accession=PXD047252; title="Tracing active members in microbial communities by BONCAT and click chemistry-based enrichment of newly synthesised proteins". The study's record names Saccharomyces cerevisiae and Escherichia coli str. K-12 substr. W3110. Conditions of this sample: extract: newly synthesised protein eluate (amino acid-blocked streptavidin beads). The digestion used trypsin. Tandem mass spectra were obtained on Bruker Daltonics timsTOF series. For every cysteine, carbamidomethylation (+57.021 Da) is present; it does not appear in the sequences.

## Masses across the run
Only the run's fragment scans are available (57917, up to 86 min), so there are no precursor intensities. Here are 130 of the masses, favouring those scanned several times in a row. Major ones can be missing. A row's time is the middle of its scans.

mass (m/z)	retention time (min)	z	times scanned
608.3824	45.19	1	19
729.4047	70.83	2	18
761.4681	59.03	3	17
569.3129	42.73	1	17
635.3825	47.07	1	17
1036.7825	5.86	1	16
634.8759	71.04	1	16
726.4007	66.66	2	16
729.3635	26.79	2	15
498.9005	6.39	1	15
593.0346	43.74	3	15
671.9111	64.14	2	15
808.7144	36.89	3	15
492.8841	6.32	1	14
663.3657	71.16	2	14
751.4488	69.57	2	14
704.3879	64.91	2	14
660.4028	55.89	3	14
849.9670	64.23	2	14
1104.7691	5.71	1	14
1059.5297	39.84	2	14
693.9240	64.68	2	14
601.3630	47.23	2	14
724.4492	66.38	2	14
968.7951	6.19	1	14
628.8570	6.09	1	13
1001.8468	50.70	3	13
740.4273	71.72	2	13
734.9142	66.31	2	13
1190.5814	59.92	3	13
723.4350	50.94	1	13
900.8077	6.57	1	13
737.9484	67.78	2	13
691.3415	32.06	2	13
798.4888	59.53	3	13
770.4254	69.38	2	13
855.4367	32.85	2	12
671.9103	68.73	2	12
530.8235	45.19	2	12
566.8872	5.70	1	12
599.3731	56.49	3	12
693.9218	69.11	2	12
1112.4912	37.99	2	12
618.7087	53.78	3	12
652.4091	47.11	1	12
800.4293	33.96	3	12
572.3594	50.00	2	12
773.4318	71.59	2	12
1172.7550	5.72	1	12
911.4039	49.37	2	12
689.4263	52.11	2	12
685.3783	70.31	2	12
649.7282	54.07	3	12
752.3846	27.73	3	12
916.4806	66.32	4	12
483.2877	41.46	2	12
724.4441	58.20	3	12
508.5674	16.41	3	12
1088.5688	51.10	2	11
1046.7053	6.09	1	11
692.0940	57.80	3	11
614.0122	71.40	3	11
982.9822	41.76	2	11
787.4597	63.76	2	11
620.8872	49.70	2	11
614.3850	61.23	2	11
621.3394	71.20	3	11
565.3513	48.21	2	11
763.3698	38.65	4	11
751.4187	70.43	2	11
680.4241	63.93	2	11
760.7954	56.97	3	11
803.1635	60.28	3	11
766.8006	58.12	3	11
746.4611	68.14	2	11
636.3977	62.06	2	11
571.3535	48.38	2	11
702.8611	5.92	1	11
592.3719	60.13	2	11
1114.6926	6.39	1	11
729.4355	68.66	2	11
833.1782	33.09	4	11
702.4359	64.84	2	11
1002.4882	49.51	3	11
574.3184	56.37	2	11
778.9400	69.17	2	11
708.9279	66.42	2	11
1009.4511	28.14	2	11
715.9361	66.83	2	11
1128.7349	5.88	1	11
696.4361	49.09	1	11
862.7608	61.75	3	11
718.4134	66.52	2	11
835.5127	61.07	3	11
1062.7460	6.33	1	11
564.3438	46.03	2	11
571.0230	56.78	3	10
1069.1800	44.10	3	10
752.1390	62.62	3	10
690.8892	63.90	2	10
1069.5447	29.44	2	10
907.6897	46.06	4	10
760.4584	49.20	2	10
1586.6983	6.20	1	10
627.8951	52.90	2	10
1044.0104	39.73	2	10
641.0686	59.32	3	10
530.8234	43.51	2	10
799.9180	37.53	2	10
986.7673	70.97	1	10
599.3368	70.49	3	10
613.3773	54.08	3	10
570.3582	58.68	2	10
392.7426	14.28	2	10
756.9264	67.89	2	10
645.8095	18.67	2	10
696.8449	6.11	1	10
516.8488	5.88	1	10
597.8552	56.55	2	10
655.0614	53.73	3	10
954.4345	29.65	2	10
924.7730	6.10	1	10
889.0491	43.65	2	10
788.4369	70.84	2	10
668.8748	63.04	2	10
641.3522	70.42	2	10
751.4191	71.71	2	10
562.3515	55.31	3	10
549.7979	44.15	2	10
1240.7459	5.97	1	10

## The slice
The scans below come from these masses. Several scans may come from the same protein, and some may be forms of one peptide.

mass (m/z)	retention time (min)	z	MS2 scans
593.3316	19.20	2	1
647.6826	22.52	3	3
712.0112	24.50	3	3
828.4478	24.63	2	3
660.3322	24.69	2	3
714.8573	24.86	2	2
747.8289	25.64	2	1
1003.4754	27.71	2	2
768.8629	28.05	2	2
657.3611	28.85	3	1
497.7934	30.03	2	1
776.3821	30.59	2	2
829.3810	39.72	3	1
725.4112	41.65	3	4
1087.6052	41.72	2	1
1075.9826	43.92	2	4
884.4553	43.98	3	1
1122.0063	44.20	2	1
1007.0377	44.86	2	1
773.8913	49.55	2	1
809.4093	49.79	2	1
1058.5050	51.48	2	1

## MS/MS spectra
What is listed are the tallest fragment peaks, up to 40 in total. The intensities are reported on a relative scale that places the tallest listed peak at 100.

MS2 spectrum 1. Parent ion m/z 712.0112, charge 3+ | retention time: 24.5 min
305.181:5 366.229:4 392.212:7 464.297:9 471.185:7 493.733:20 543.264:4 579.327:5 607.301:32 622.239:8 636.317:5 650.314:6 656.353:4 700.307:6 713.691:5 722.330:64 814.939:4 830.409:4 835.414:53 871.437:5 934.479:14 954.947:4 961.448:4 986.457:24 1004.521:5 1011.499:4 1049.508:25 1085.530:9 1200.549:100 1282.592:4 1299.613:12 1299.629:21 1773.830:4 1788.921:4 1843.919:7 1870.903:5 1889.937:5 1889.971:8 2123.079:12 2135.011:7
Rank 1: KVHVDEYDVDVIDSQSASK 99%
Source protein: Alkyl hydroperoxide reductase subunit F (ahpF, P35340)
Marked peaks: 1200.549: b10; 722.330: y7; 835.414: y8; 607.301: y6; 1049.508: y10; 986.457: b8; 1299.629: b11; 493.733: b8++; 934.479: y9; 464.297: b4; 1085.530: b9; 392.212: y4; 650.314: b11++; 579.327: b5; 871.437: b7; 305.181: y3; 1282.592: b11-NH3; 543.264: b9++

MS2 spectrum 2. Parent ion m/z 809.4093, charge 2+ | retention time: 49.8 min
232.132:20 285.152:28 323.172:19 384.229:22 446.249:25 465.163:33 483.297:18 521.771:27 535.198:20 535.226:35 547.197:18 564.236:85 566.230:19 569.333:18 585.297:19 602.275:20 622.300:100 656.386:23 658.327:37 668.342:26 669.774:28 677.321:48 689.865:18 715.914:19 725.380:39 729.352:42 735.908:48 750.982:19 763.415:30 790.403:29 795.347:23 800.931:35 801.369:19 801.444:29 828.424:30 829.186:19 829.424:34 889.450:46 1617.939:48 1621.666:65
Rank 1: DAYDVLIVGSGPAGAAAA 90%
Source protein: Alkyl hydroperoxide reductase subunit F (ahpF, P35340)
Marked peaks: 564.236: b5; 677.321: b6; 889.450: b8; 729.352: y10; 465.163: b4; 828.424: y11; 790.403: b7; 232.132: y3; 585.297: y8

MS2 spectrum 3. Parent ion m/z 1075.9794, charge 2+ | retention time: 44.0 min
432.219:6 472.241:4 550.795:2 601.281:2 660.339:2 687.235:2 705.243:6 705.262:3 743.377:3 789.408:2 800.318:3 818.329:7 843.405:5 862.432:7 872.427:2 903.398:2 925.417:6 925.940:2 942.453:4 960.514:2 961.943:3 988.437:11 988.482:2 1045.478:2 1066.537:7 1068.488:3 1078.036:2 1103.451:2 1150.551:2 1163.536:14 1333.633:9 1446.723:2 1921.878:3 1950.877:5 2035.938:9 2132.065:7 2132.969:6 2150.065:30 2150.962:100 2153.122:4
Rank 1: AETGCDALGLDWTTDIADAR 90%
Source protein: Uroporphyrinogen decarboxylase (hemE, Q8X6X5)
Marked peaks: 2150.962: precursor; 1163.536: y10; 988.437: b10; 1333.633: y12; 818.329: b8; 862.432: y8; 925.417: y17++; 705.243: b7; 432.219: y4; 1950.877: y18; 800.318: b8-H2O; 743.377: y7-H2O; 1103.451: b11; 687.235: b7-H2O; 1446.723: y13; 660.339: y6

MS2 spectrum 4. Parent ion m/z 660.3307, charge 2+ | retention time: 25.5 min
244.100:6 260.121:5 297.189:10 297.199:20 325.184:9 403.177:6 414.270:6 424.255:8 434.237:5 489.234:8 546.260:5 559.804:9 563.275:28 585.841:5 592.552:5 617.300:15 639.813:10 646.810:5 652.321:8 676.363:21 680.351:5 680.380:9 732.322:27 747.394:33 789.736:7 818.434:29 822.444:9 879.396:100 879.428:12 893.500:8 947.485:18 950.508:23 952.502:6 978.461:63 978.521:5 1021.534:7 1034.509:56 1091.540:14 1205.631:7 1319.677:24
Rank 1: GSGPAGAAAAIYSAR 85%
Source protein: Alkyl hydroperoxide reductase subunit F (ahpF, P35340)
Marked peaks: 1319.677: precursor; 950.508: y10; 559.804: y12++; 822.444: y8; 680.380: y6; 893.500: y9; 1021.534: y11

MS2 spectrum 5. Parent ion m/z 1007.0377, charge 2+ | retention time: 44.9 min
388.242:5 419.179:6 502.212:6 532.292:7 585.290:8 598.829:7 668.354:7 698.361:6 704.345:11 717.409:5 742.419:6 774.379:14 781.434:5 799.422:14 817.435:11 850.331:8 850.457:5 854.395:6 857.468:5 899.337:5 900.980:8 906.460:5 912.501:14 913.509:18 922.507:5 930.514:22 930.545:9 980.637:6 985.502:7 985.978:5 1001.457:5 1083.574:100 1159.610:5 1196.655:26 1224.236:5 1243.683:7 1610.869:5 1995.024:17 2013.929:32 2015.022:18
Rank 1: TITSTEALLPVLDQVREQ 90%
Source protein: HTH-type transcriptional regulator KdgR (kdgR, P76268)
Marked peaks: 1083.574: y9; 1196.655: y10; 930.514: b9; 774.379: y6; 912.501: b9-H2O; 799.422: b8-H2O; 817.435: b8; 704.345: b7; 598.829: y10++; 419.179: int TSTE; 1610.869: y14

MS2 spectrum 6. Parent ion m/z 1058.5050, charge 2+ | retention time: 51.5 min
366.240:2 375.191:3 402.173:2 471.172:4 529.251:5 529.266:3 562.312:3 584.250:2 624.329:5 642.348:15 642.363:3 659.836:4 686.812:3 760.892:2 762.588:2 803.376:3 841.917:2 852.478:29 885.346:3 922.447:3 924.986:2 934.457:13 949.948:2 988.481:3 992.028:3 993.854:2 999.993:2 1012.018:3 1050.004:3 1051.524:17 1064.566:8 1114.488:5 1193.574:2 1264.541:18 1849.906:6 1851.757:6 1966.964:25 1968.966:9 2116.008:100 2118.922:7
Rank 1: ADVDKLPIPDPEDELGYVM 90%
Source protein: Uroporphyrinogen decarboxylase (hemE, Q8X6X5)
Marked peaks: 852.478: b8; 1966.964: b18; 1264.541: y11; 642.348: b6; 934.457: b17++; 1064.566: b10; 1849.906: b17-H2O; 624.329: b6-H2O; 471.172: int PEDE; 529.266: b5; 1050.004: precursor-NH3++

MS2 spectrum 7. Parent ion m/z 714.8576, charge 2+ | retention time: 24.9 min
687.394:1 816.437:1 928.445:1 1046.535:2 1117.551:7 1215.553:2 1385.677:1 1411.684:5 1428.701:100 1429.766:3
Rank 1: PVDATEEQVRER 90%
Source protein: Leucine--tRNA ligase (leuS, P07813)
Marked peaks: 1428.701: precursor; 1117.551: y9; 1215.553: y10-NH3; 1046.535: y8; 928.445: y7-NH3; 687.394: y5; 816.437: y6

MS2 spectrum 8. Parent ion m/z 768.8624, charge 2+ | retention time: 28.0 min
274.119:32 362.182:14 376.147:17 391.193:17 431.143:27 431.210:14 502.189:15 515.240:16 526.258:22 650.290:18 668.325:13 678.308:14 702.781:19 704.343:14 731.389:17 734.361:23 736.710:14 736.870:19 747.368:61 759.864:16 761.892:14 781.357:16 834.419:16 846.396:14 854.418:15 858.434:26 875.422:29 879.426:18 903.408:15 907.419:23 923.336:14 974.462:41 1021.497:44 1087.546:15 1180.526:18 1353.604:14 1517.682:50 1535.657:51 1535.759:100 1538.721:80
Rank 1: AIDGGTFQNEITDR 70%
Source protein: Alkyl hydroperoxide reductase subunit F (ahpF, P35340), if the peptide is right
Marked peaks: 747.368: y6; 875.422: y7; 391.193: y3; 759.864: precursor-H2O++; 515.240: b6

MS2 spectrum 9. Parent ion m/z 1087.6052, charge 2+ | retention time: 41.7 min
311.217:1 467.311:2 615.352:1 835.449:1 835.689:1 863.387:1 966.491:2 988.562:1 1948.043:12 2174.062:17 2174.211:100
Rank 1: LIPAAVEGGLHQIETASGAVLK 60%
Source protein: Alkyl hydroperoxide reductase subunit F (ahpF, P35340), if the peptide is right
Marked peaks: 2174.211: precursor; 1948.043: y20; 835.449: b17-H2O++; 988.562: y10

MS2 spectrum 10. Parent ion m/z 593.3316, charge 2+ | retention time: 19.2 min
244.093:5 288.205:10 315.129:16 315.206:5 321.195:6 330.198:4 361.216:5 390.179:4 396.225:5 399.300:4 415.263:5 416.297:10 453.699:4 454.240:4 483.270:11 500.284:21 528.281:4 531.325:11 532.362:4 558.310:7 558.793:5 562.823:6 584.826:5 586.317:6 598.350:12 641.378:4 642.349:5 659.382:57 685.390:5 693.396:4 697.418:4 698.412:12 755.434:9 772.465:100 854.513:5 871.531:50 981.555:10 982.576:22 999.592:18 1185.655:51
Rank 1: ADQVLQDKLR 99%
Source protein: Alkyl hydroperoxide reductase subunit F (ahpF, P35340)
Marked peaks: 772.465: y6; 659.382: y5; 1185.655: precursor; 871.531: y7; 999.592: y8; 315.129: b3; 531.325: y4; 288.205: y2; 416.297: y3; 755.434: y6-NH3; 642.349: y5-NH3; 244.093: int DQ; 854.513: y7-NH3; 330.198: y5++; 641.378: y5-H2O

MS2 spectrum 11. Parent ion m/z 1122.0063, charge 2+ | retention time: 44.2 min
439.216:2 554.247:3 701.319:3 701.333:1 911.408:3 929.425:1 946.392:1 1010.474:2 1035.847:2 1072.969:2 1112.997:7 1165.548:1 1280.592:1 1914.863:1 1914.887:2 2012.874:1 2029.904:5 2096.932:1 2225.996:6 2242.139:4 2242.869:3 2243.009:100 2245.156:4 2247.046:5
Rank 1: VNDGPFADFNGVVEEVDYEK 99%
Source protein: Transcription termination/antitermination protein NusG (nusG, P0AFG1)
Marked peaks: 2243.009: precursor; 1112.997: precursor-H2O++; 2029.904: y18; 701.319: b7; 911.408: y7; 554.247: y4; 1010.474: y8; 1914.887: y17; 439.216: y3; 929.425: y16++; 946.392: b9-NH3; 2096.932: b19; 2012.874: y18-NH3; 1280.592: y11

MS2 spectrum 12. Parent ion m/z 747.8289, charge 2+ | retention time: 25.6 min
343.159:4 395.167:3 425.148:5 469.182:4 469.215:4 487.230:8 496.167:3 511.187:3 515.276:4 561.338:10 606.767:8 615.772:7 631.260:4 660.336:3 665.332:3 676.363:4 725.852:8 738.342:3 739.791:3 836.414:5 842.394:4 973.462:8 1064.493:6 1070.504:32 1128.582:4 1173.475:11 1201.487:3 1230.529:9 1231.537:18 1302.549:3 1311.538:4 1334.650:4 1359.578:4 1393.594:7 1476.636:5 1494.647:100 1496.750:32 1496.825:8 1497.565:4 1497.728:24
Rank 1: TYCPHCDGPLFK 99%
Source protein: Alkyl hydroperoxide reductase subunit F (ahpF, P35340)
Marked peaks: 1494.647: precursor; 1070.504: y9; 1173.475: a10; 561.338: y5; 1230.529: y10; 606.767: y10-H2O++; 973.462: y8; 487.230: y8++; 1393.594: y11; 615.772: y10++; 425.148: b3; 676.363: y6; 496.167: b8++; 1201.487: b10

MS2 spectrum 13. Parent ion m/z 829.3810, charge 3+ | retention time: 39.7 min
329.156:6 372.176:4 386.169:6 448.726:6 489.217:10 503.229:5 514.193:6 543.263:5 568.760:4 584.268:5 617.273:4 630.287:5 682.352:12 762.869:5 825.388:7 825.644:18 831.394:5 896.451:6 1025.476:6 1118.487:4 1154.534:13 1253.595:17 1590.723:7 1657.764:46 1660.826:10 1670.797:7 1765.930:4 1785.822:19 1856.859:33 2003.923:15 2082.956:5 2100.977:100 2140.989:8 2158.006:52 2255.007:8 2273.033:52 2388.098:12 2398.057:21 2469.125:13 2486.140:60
Relative to scan 11, this peptide measures about 243.12 Da heavier. Shifted by that mass: that scan's y3 to 682.352 (y5 here), y7 to 1154.534 (y9 here), y8 to 1253.595 (y10 here), y17 to 2158.006 (y19 here), y18 to 2273.033 (y20 here).
Rank 1: VNDGPFADFNGVVEEVDYEKSR 99%
Source protein: Transcription termination/antitermination protein NusG (nusG, P0AFG1)
Marked peaks: 2100.977: y18; 2486.140: precursor; 2273.033: y20; 2158.006: y19; 1856.859: y16; 1785.822: y15; 1253.595: y10; 2003.923: y17; 1154.534: y9; 682.352: y5; 2140.989: y19-NH3; 2255.007: y20-H2O; 1590.723: b15; 1670.797: y14; 1025.476: y8; 386.169: b4; 448.726: y7++; 896.451: y7; 2082.956: y18-H2O; 630.287: b6; 568.760: y9-H2O++

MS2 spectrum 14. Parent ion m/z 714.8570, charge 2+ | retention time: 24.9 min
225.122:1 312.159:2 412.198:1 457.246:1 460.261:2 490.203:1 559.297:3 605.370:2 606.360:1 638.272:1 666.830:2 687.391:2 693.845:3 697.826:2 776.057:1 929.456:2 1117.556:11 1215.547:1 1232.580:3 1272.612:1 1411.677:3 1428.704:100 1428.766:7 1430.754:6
Rank 1: PVDATEEQVRER 85%
Source protein: Leucine--tRNA ligase (leuS, P07813)
Marked peaks: 1428.704: precursor; 1117.556: y9; 1232.580: y10; 687.391: y5; 460.261: y3; 312.159: b3; 1215.547: y10-NH3

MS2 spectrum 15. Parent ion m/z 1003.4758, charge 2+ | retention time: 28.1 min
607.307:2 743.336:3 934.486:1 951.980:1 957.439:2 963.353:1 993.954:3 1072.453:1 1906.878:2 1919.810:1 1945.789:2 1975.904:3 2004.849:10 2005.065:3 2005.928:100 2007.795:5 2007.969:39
Compared with scan 1, the neutral mass is about 128.07 Da lighter. Recurring here: that scan's y6 and y9. Moved by the same mass: scan 1's b9 to 957.439 (b8 here), b10 to 1072.453 (b9 here).
Rank 1: VHVDEYDVDVIDSQSASK 90%
Source protein: Alkyl hydroperoxide reductase subunit F (ahpF, P35340)
Marked peaks: 2005.928: precursor; 743.336: b6; 607.307: y6; 957.439: b8; 1906.878: y17; 1072.453: b9; 934.486: y9

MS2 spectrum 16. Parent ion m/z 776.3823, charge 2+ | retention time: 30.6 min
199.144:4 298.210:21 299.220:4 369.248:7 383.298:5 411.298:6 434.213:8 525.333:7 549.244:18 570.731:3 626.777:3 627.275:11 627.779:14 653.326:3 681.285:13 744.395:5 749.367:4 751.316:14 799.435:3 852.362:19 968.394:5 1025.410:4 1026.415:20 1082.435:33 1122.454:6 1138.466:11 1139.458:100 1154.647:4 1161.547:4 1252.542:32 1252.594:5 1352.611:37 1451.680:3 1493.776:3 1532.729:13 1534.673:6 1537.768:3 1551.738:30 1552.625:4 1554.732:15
Rank 1: VVVERSEGCNKM[Oxidation]K 90%
Source protein: E3 ubiquitin-protein ligase ITT1 (ITT1, Q04638, Saccharomyces cerevisiae)
Marked peaks: 298.210: b3; 627.779: y10++; 199.144: b2; 799.435: b7

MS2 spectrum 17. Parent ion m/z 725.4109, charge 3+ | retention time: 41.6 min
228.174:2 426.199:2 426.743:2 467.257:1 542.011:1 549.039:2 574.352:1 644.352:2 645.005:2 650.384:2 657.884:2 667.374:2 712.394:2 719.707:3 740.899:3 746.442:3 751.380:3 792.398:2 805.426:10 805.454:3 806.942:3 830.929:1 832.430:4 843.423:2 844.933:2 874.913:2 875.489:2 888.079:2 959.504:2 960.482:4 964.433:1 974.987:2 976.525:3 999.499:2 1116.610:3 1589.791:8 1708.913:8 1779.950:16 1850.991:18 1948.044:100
Rank 1: LIPAAVEGGLHQIETASGAVLK 99%
Source protein: Alkyl hydroperoxide reductase subunit F (ahpF, P35340)
Marked peaks: 1948.044: y20; 1850.991: y19; 1779.950: y18; 805.426: y16++; 1708.913: y17; 746.442: y8; 1116.610: y11; 740.899: y15++; 875.489: y9; 712.394: y14++; 574.352: y6

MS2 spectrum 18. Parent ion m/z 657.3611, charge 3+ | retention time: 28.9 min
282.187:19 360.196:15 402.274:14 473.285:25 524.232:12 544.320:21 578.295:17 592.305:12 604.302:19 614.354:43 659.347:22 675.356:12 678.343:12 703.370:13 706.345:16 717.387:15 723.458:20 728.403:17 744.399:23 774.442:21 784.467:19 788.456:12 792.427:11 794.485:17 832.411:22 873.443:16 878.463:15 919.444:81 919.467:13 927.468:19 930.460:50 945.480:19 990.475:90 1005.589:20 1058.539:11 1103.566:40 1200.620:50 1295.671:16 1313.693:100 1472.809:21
Rank 1: QLQQPEIQPNAAHLALAK 90%
Source protein: NAD-dependent protein deacylase (cobB, Q8X8E0)
Marked peaks: 1472.809: y14; 1005.589: y10; 723.458: y7; 794.485: y8; 728.403: y14-NH3++; 578.295: b5-NH3; 706.345: b6-H2O; 402.274: y4; 792.427: y15-NH3++

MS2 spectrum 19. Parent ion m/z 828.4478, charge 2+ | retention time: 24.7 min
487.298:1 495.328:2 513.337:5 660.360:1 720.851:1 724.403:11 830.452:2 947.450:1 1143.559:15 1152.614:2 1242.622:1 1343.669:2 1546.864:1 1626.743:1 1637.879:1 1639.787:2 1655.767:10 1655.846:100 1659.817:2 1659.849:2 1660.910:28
Rank 1: AKITVPVDATEEQVR 90%
Source protein: Leucine--tRNA ligase (leuS, P07813)
Marked peaks: 1143.559: y10; 513.337: b5; 495.328: b5-H2O; 1343.669: y12; 1242.622: y11; 947.450: y8

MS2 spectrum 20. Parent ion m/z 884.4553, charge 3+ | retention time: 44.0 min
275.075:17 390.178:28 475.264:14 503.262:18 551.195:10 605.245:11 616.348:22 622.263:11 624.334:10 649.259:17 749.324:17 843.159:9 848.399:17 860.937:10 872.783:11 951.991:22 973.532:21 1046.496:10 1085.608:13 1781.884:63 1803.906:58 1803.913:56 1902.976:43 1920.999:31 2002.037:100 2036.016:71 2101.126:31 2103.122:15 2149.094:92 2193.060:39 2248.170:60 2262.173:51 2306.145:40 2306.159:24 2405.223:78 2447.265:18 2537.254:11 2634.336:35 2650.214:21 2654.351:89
Rank 1: FGGQILDTVDIENYISVPKTEGQK 90%
Source protein: Alkyl hydroperoxide reductase subunit F (ahpF, P35340)
Marked peaks: 2149.094: y19; 2036.016: y18; 2262.173: y20; 1902.976: y17-H2O; 1920.999: y17; 390.178: b4; 616.348: b6; 951.991: y17-H2O++; 973.532: y9; 2447.265: y22; 503.262: b5; 475.264: a5; 1046.496: b10; 860.937: y15++

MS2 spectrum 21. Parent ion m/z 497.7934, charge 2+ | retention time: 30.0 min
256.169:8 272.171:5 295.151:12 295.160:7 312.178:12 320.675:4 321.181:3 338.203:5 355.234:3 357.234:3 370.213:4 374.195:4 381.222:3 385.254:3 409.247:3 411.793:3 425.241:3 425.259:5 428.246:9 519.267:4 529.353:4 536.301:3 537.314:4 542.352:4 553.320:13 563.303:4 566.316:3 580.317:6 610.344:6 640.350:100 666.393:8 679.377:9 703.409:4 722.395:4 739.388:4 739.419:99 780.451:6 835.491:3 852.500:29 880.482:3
Rank 1: AALKEGLHR 50%
Source protein: Putative transcriptional regulatory protein YJL206C (YJL206C, P39529, Saccharomyces cerevisiae), if the peptide is right
Marked peaks: 739.419: y6; 852.500: y7; 295.151: y2-NH3; 312.178: y2; 428.246: int LKEG; 256.169: b3; 425.259: y3; 722.395: y6-NH3; 370.213: y6++

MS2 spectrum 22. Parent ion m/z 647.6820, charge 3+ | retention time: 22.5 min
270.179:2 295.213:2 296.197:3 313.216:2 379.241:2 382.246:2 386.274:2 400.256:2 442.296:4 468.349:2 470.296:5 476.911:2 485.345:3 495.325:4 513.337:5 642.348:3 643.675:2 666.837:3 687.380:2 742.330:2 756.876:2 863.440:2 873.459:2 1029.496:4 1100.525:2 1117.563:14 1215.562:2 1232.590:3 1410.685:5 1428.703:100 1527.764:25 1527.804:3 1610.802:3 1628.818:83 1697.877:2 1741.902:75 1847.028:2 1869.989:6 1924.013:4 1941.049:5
Relative to scan 19, the neutral mass is about 285.14 Da heavier. The peaks in common include scan 19's b5. Shifted by that mass: scan 19's y8 to 1232.590 (y10 here), y10 to 1428.703 (y12 here), y11 to 1527.764 (y13 here), y12 to 1628.818 (y14 here).
Rank 1: AKITVPVDATEEQVRER 99%
Source protein: Leucine--tRNA ligase (leuS, P07813)
Marked peaks: 1428.703: y12; 1628.818: y14; 1741.902: y15; 1527.764: y13; 1117.563: y9; 1869.989: y16; 1410.685: y12-H2O; 513.337: b5; 495.325: b5-H2O; 1029.496: y8-NH3; 1610.802: y14-H2O; 296.197: b3-NH3; 1232.590: y10; 485.345: a5; 295.213: b3-H2O; 687.380: y5; 1215.562: y10-NH3; 1100.525: y9-NH3

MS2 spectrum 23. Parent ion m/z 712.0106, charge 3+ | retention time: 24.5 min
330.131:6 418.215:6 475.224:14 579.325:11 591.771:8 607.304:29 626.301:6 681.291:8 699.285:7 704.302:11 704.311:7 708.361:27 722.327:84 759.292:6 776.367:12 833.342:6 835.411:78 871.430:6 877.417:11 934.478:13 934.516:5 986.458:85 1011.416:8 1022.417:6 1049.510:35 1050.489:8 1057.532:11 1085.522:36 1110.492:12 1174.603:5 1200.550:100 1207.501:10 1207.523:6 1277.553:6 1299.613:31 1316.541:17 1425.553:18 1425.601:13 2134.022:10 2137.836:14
Same precursor as scan 1 and at about the same time. Recurring here: scan 1's b9, b10, b11, y6, y7, y8, y9 and y10.
Rank 1: KVHVDEYDVDVIDSQSASK 99%
Source protein: Alkyl hydroperoxide reductase subunit F (ahpF, P35340)
Marked peaks: 1200.550: b10; 986.458: b8; 722.327: y7; 835.411: y8; 1085.522: b9; 1049.510: y10; 1299.613: b11; 607.304: y6; 708.361: b6; 934.478: y9; 579.325: b5; 1057.532: a9; 2134.022: precursor; 591.771: b10-H2O++; 704.311: y7-H2O; 330.131: int DVD; 418.215: y8++; 871.430: b7

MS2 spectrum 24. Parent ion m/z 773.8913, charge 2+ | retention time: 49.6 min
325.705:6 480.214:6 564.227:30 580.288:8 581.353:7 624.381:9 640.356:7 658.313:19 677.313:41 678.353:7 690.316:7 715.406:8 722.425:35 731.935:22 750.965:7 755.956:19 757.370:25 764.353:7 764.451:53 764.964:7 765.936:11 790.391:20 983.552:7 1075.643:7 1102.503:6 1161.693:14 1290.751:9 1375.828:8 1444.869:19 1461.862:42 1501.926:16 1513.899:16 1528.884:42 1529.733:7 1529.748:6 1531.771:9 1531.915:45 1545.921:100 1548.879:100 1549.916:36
Compared with scan 2, this peptide measures about 71.04 Da lighter. Recurring here: that scan's b5, b6 and b7. Shifted by that mass: that scan's y10 to 658.313 (y9 here), y11 to 757.370 (y10 here).
Rank 1: DAYDVLIVGSGPAGAAA 80%
Source protein: Alkyl hydroperoxide reductase subunit F (ahpF, P35340), if the peptide is right
Marked peaks: 677.313: b6; 564.227: b5; 757.370: y10; 790.391: b7; 658.313: y9; 983.552: y12

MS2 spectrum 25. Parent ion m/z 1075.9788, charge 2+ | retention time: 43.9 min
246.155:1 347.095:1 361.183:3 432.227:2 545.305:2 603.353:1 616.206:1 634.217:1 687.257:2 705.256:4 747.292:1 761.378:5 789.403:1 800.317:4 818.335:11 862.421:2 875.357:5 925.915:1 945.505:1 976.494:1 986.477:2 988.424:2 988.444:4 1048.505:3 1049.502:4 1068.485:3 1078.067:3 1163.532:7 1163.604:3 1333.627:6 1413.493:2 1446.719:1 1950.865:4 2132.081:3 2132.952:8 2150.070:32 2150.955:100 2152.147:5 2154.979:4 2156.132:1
Same precursor as scan 3 and at about the same time. Shared peaks include scan 3's b8, b10, y4, y8, y10, y12, y13 and y18.
Rank 1: AETGCDALGLDWTTDIADAR 99%
Source protein: Uroporphyrinogen decarboxylase (hemE, Q8X6X5)
Marked peaks: 2150.955: precursor; 818.335: b8; 1163.532: y10; 1333.627: y12; 761.378: y7; 875.357: b9; 800.317: b8-H2O; 705.256: b7; 988.444: b10; 1049.502: y9 isotope; 1950.865: y18; 1048.505: y9; 361.183: y3; 862.421: y8; 545.305: y5; 432.227: y4; 634.217: b6; 616.206: b6-H2O; 246.155: y2; 1446.719: y13

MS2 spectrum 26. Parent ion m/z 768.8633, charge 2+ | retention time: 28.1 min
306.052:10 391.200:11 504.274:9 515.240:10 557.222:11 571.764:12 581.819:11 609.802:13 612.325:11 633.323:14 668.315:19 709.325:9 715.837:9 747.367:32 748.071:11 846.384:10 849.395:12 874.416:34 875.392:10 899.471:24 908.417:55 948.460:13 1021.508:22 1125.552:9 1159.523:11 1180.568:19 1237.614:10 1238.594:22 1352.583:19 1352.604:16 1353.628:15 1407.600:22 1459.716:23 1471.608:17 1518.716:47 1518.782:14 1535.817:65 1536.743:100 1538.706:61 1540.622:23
Rank 1: AIDGGTFQNEITDR 90%
Source protein: Alkyl hydroperoxide reductase subunit F (ahpF, P35340)
Marked peaks: 1536.743: precursor; 747.367: y6; 1180.568: y10; 1352.604: y12; 633.323: y5; 391.200: y3; 515.240: b6; 504.274: y4

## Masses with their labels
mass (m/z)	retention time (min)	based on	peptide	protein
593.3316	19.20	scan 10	ADQVLQDKLR	ahpF
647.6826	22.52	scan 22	AKITVPVDATEEQVRER	leuS
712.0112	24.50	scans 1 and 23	KVHVDEYDVDVIDSQSASK	ahpF
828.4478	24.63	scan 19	AKITVPVDATEEQVR	leuS
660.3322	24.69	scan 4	GSGPAGAAAAIYSAR	ahpF
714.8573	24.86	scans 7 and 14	PVDATEEQVRER	leuS
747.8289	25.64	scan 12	TYCPHCDGPLFK	ahpF
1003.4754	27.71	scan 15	VHVDEYDVDVIDSQSASK	ahpF
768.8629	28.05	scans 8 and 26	AIDGGTFQNEITDR	ahpF
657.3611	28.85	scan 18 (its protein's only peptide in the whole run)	QLQQPEIQPNAAHLALAK	cobB (rests on one peptide)
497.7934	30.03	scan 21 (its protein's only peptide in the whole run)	AALKEGLHR (only a guess)	YJL206C, if the peptide is right (rests on one peptide)
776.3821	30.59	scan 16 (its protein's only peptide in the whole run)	VVVERSEGCNKM[Oxidation]K	ITT1 (rests on one peptide)
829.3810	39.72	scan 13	VNDGPFADFNGVVEEVDYEKSR	nusG
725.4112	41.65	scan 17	LIPAAVEGGLHQIETASGAVLK	ahpF
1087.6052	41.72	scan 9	LIPAAVEGGLHQIETASGAVLK (uncertain)	ahpF, if the peptide is right
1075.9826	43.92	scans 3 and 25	AETGCDALGLDWTTDIADAR	hemE
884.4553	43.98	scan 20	FGGQILDTVDIENYISVPKTEGQK	ahpF
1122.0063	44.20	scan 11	VNDGPFADFNGVVEEVDYEK	nusG
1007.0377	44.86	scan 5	TITSTEALLPVLDQVREQ	kdgR
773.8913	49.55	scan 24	DAYDVLIVGSGPAGAAA (uncertain)	ahpF, if the peptide is right
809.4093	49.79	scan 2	DAYDVLIVGSGPAGAAAA	ahpF
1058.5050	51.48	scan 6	ADVDKLPIPDPEDELGYVM	hemE

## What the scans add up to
- Scans 1, 2, 4, 10, 12, 15, 17, 20, 23 and 26: 9 peptides of Alkyl hydroperoxide reductase subunit F (ahpF, P35340). These scans cover residues 153-166, 211-233, 245-268, 274-314, 343-354 and 392-401 of its 521 residues. Scans 8, 9 and 24 may belong here too.
- Scans 3, 6 and 25: 2 peptides of Uroporphyrinogen decarboxylase (hemE, Q8X6X5). These scans cover residues 107-125 and 260-279 of its 354 residues.
- Scans 7, 14, 19 and 22: 3 peptides of Leucine--tRNA ligase (leuS, P07813). These scans cover residues 812-828 of its 860 residues.
- Scans 11 and 13: 2 peptides of Transcription termination/antitermination protein NusG (nusG, P0AFG1). These scans cover residues 136-157 of its 181 residues.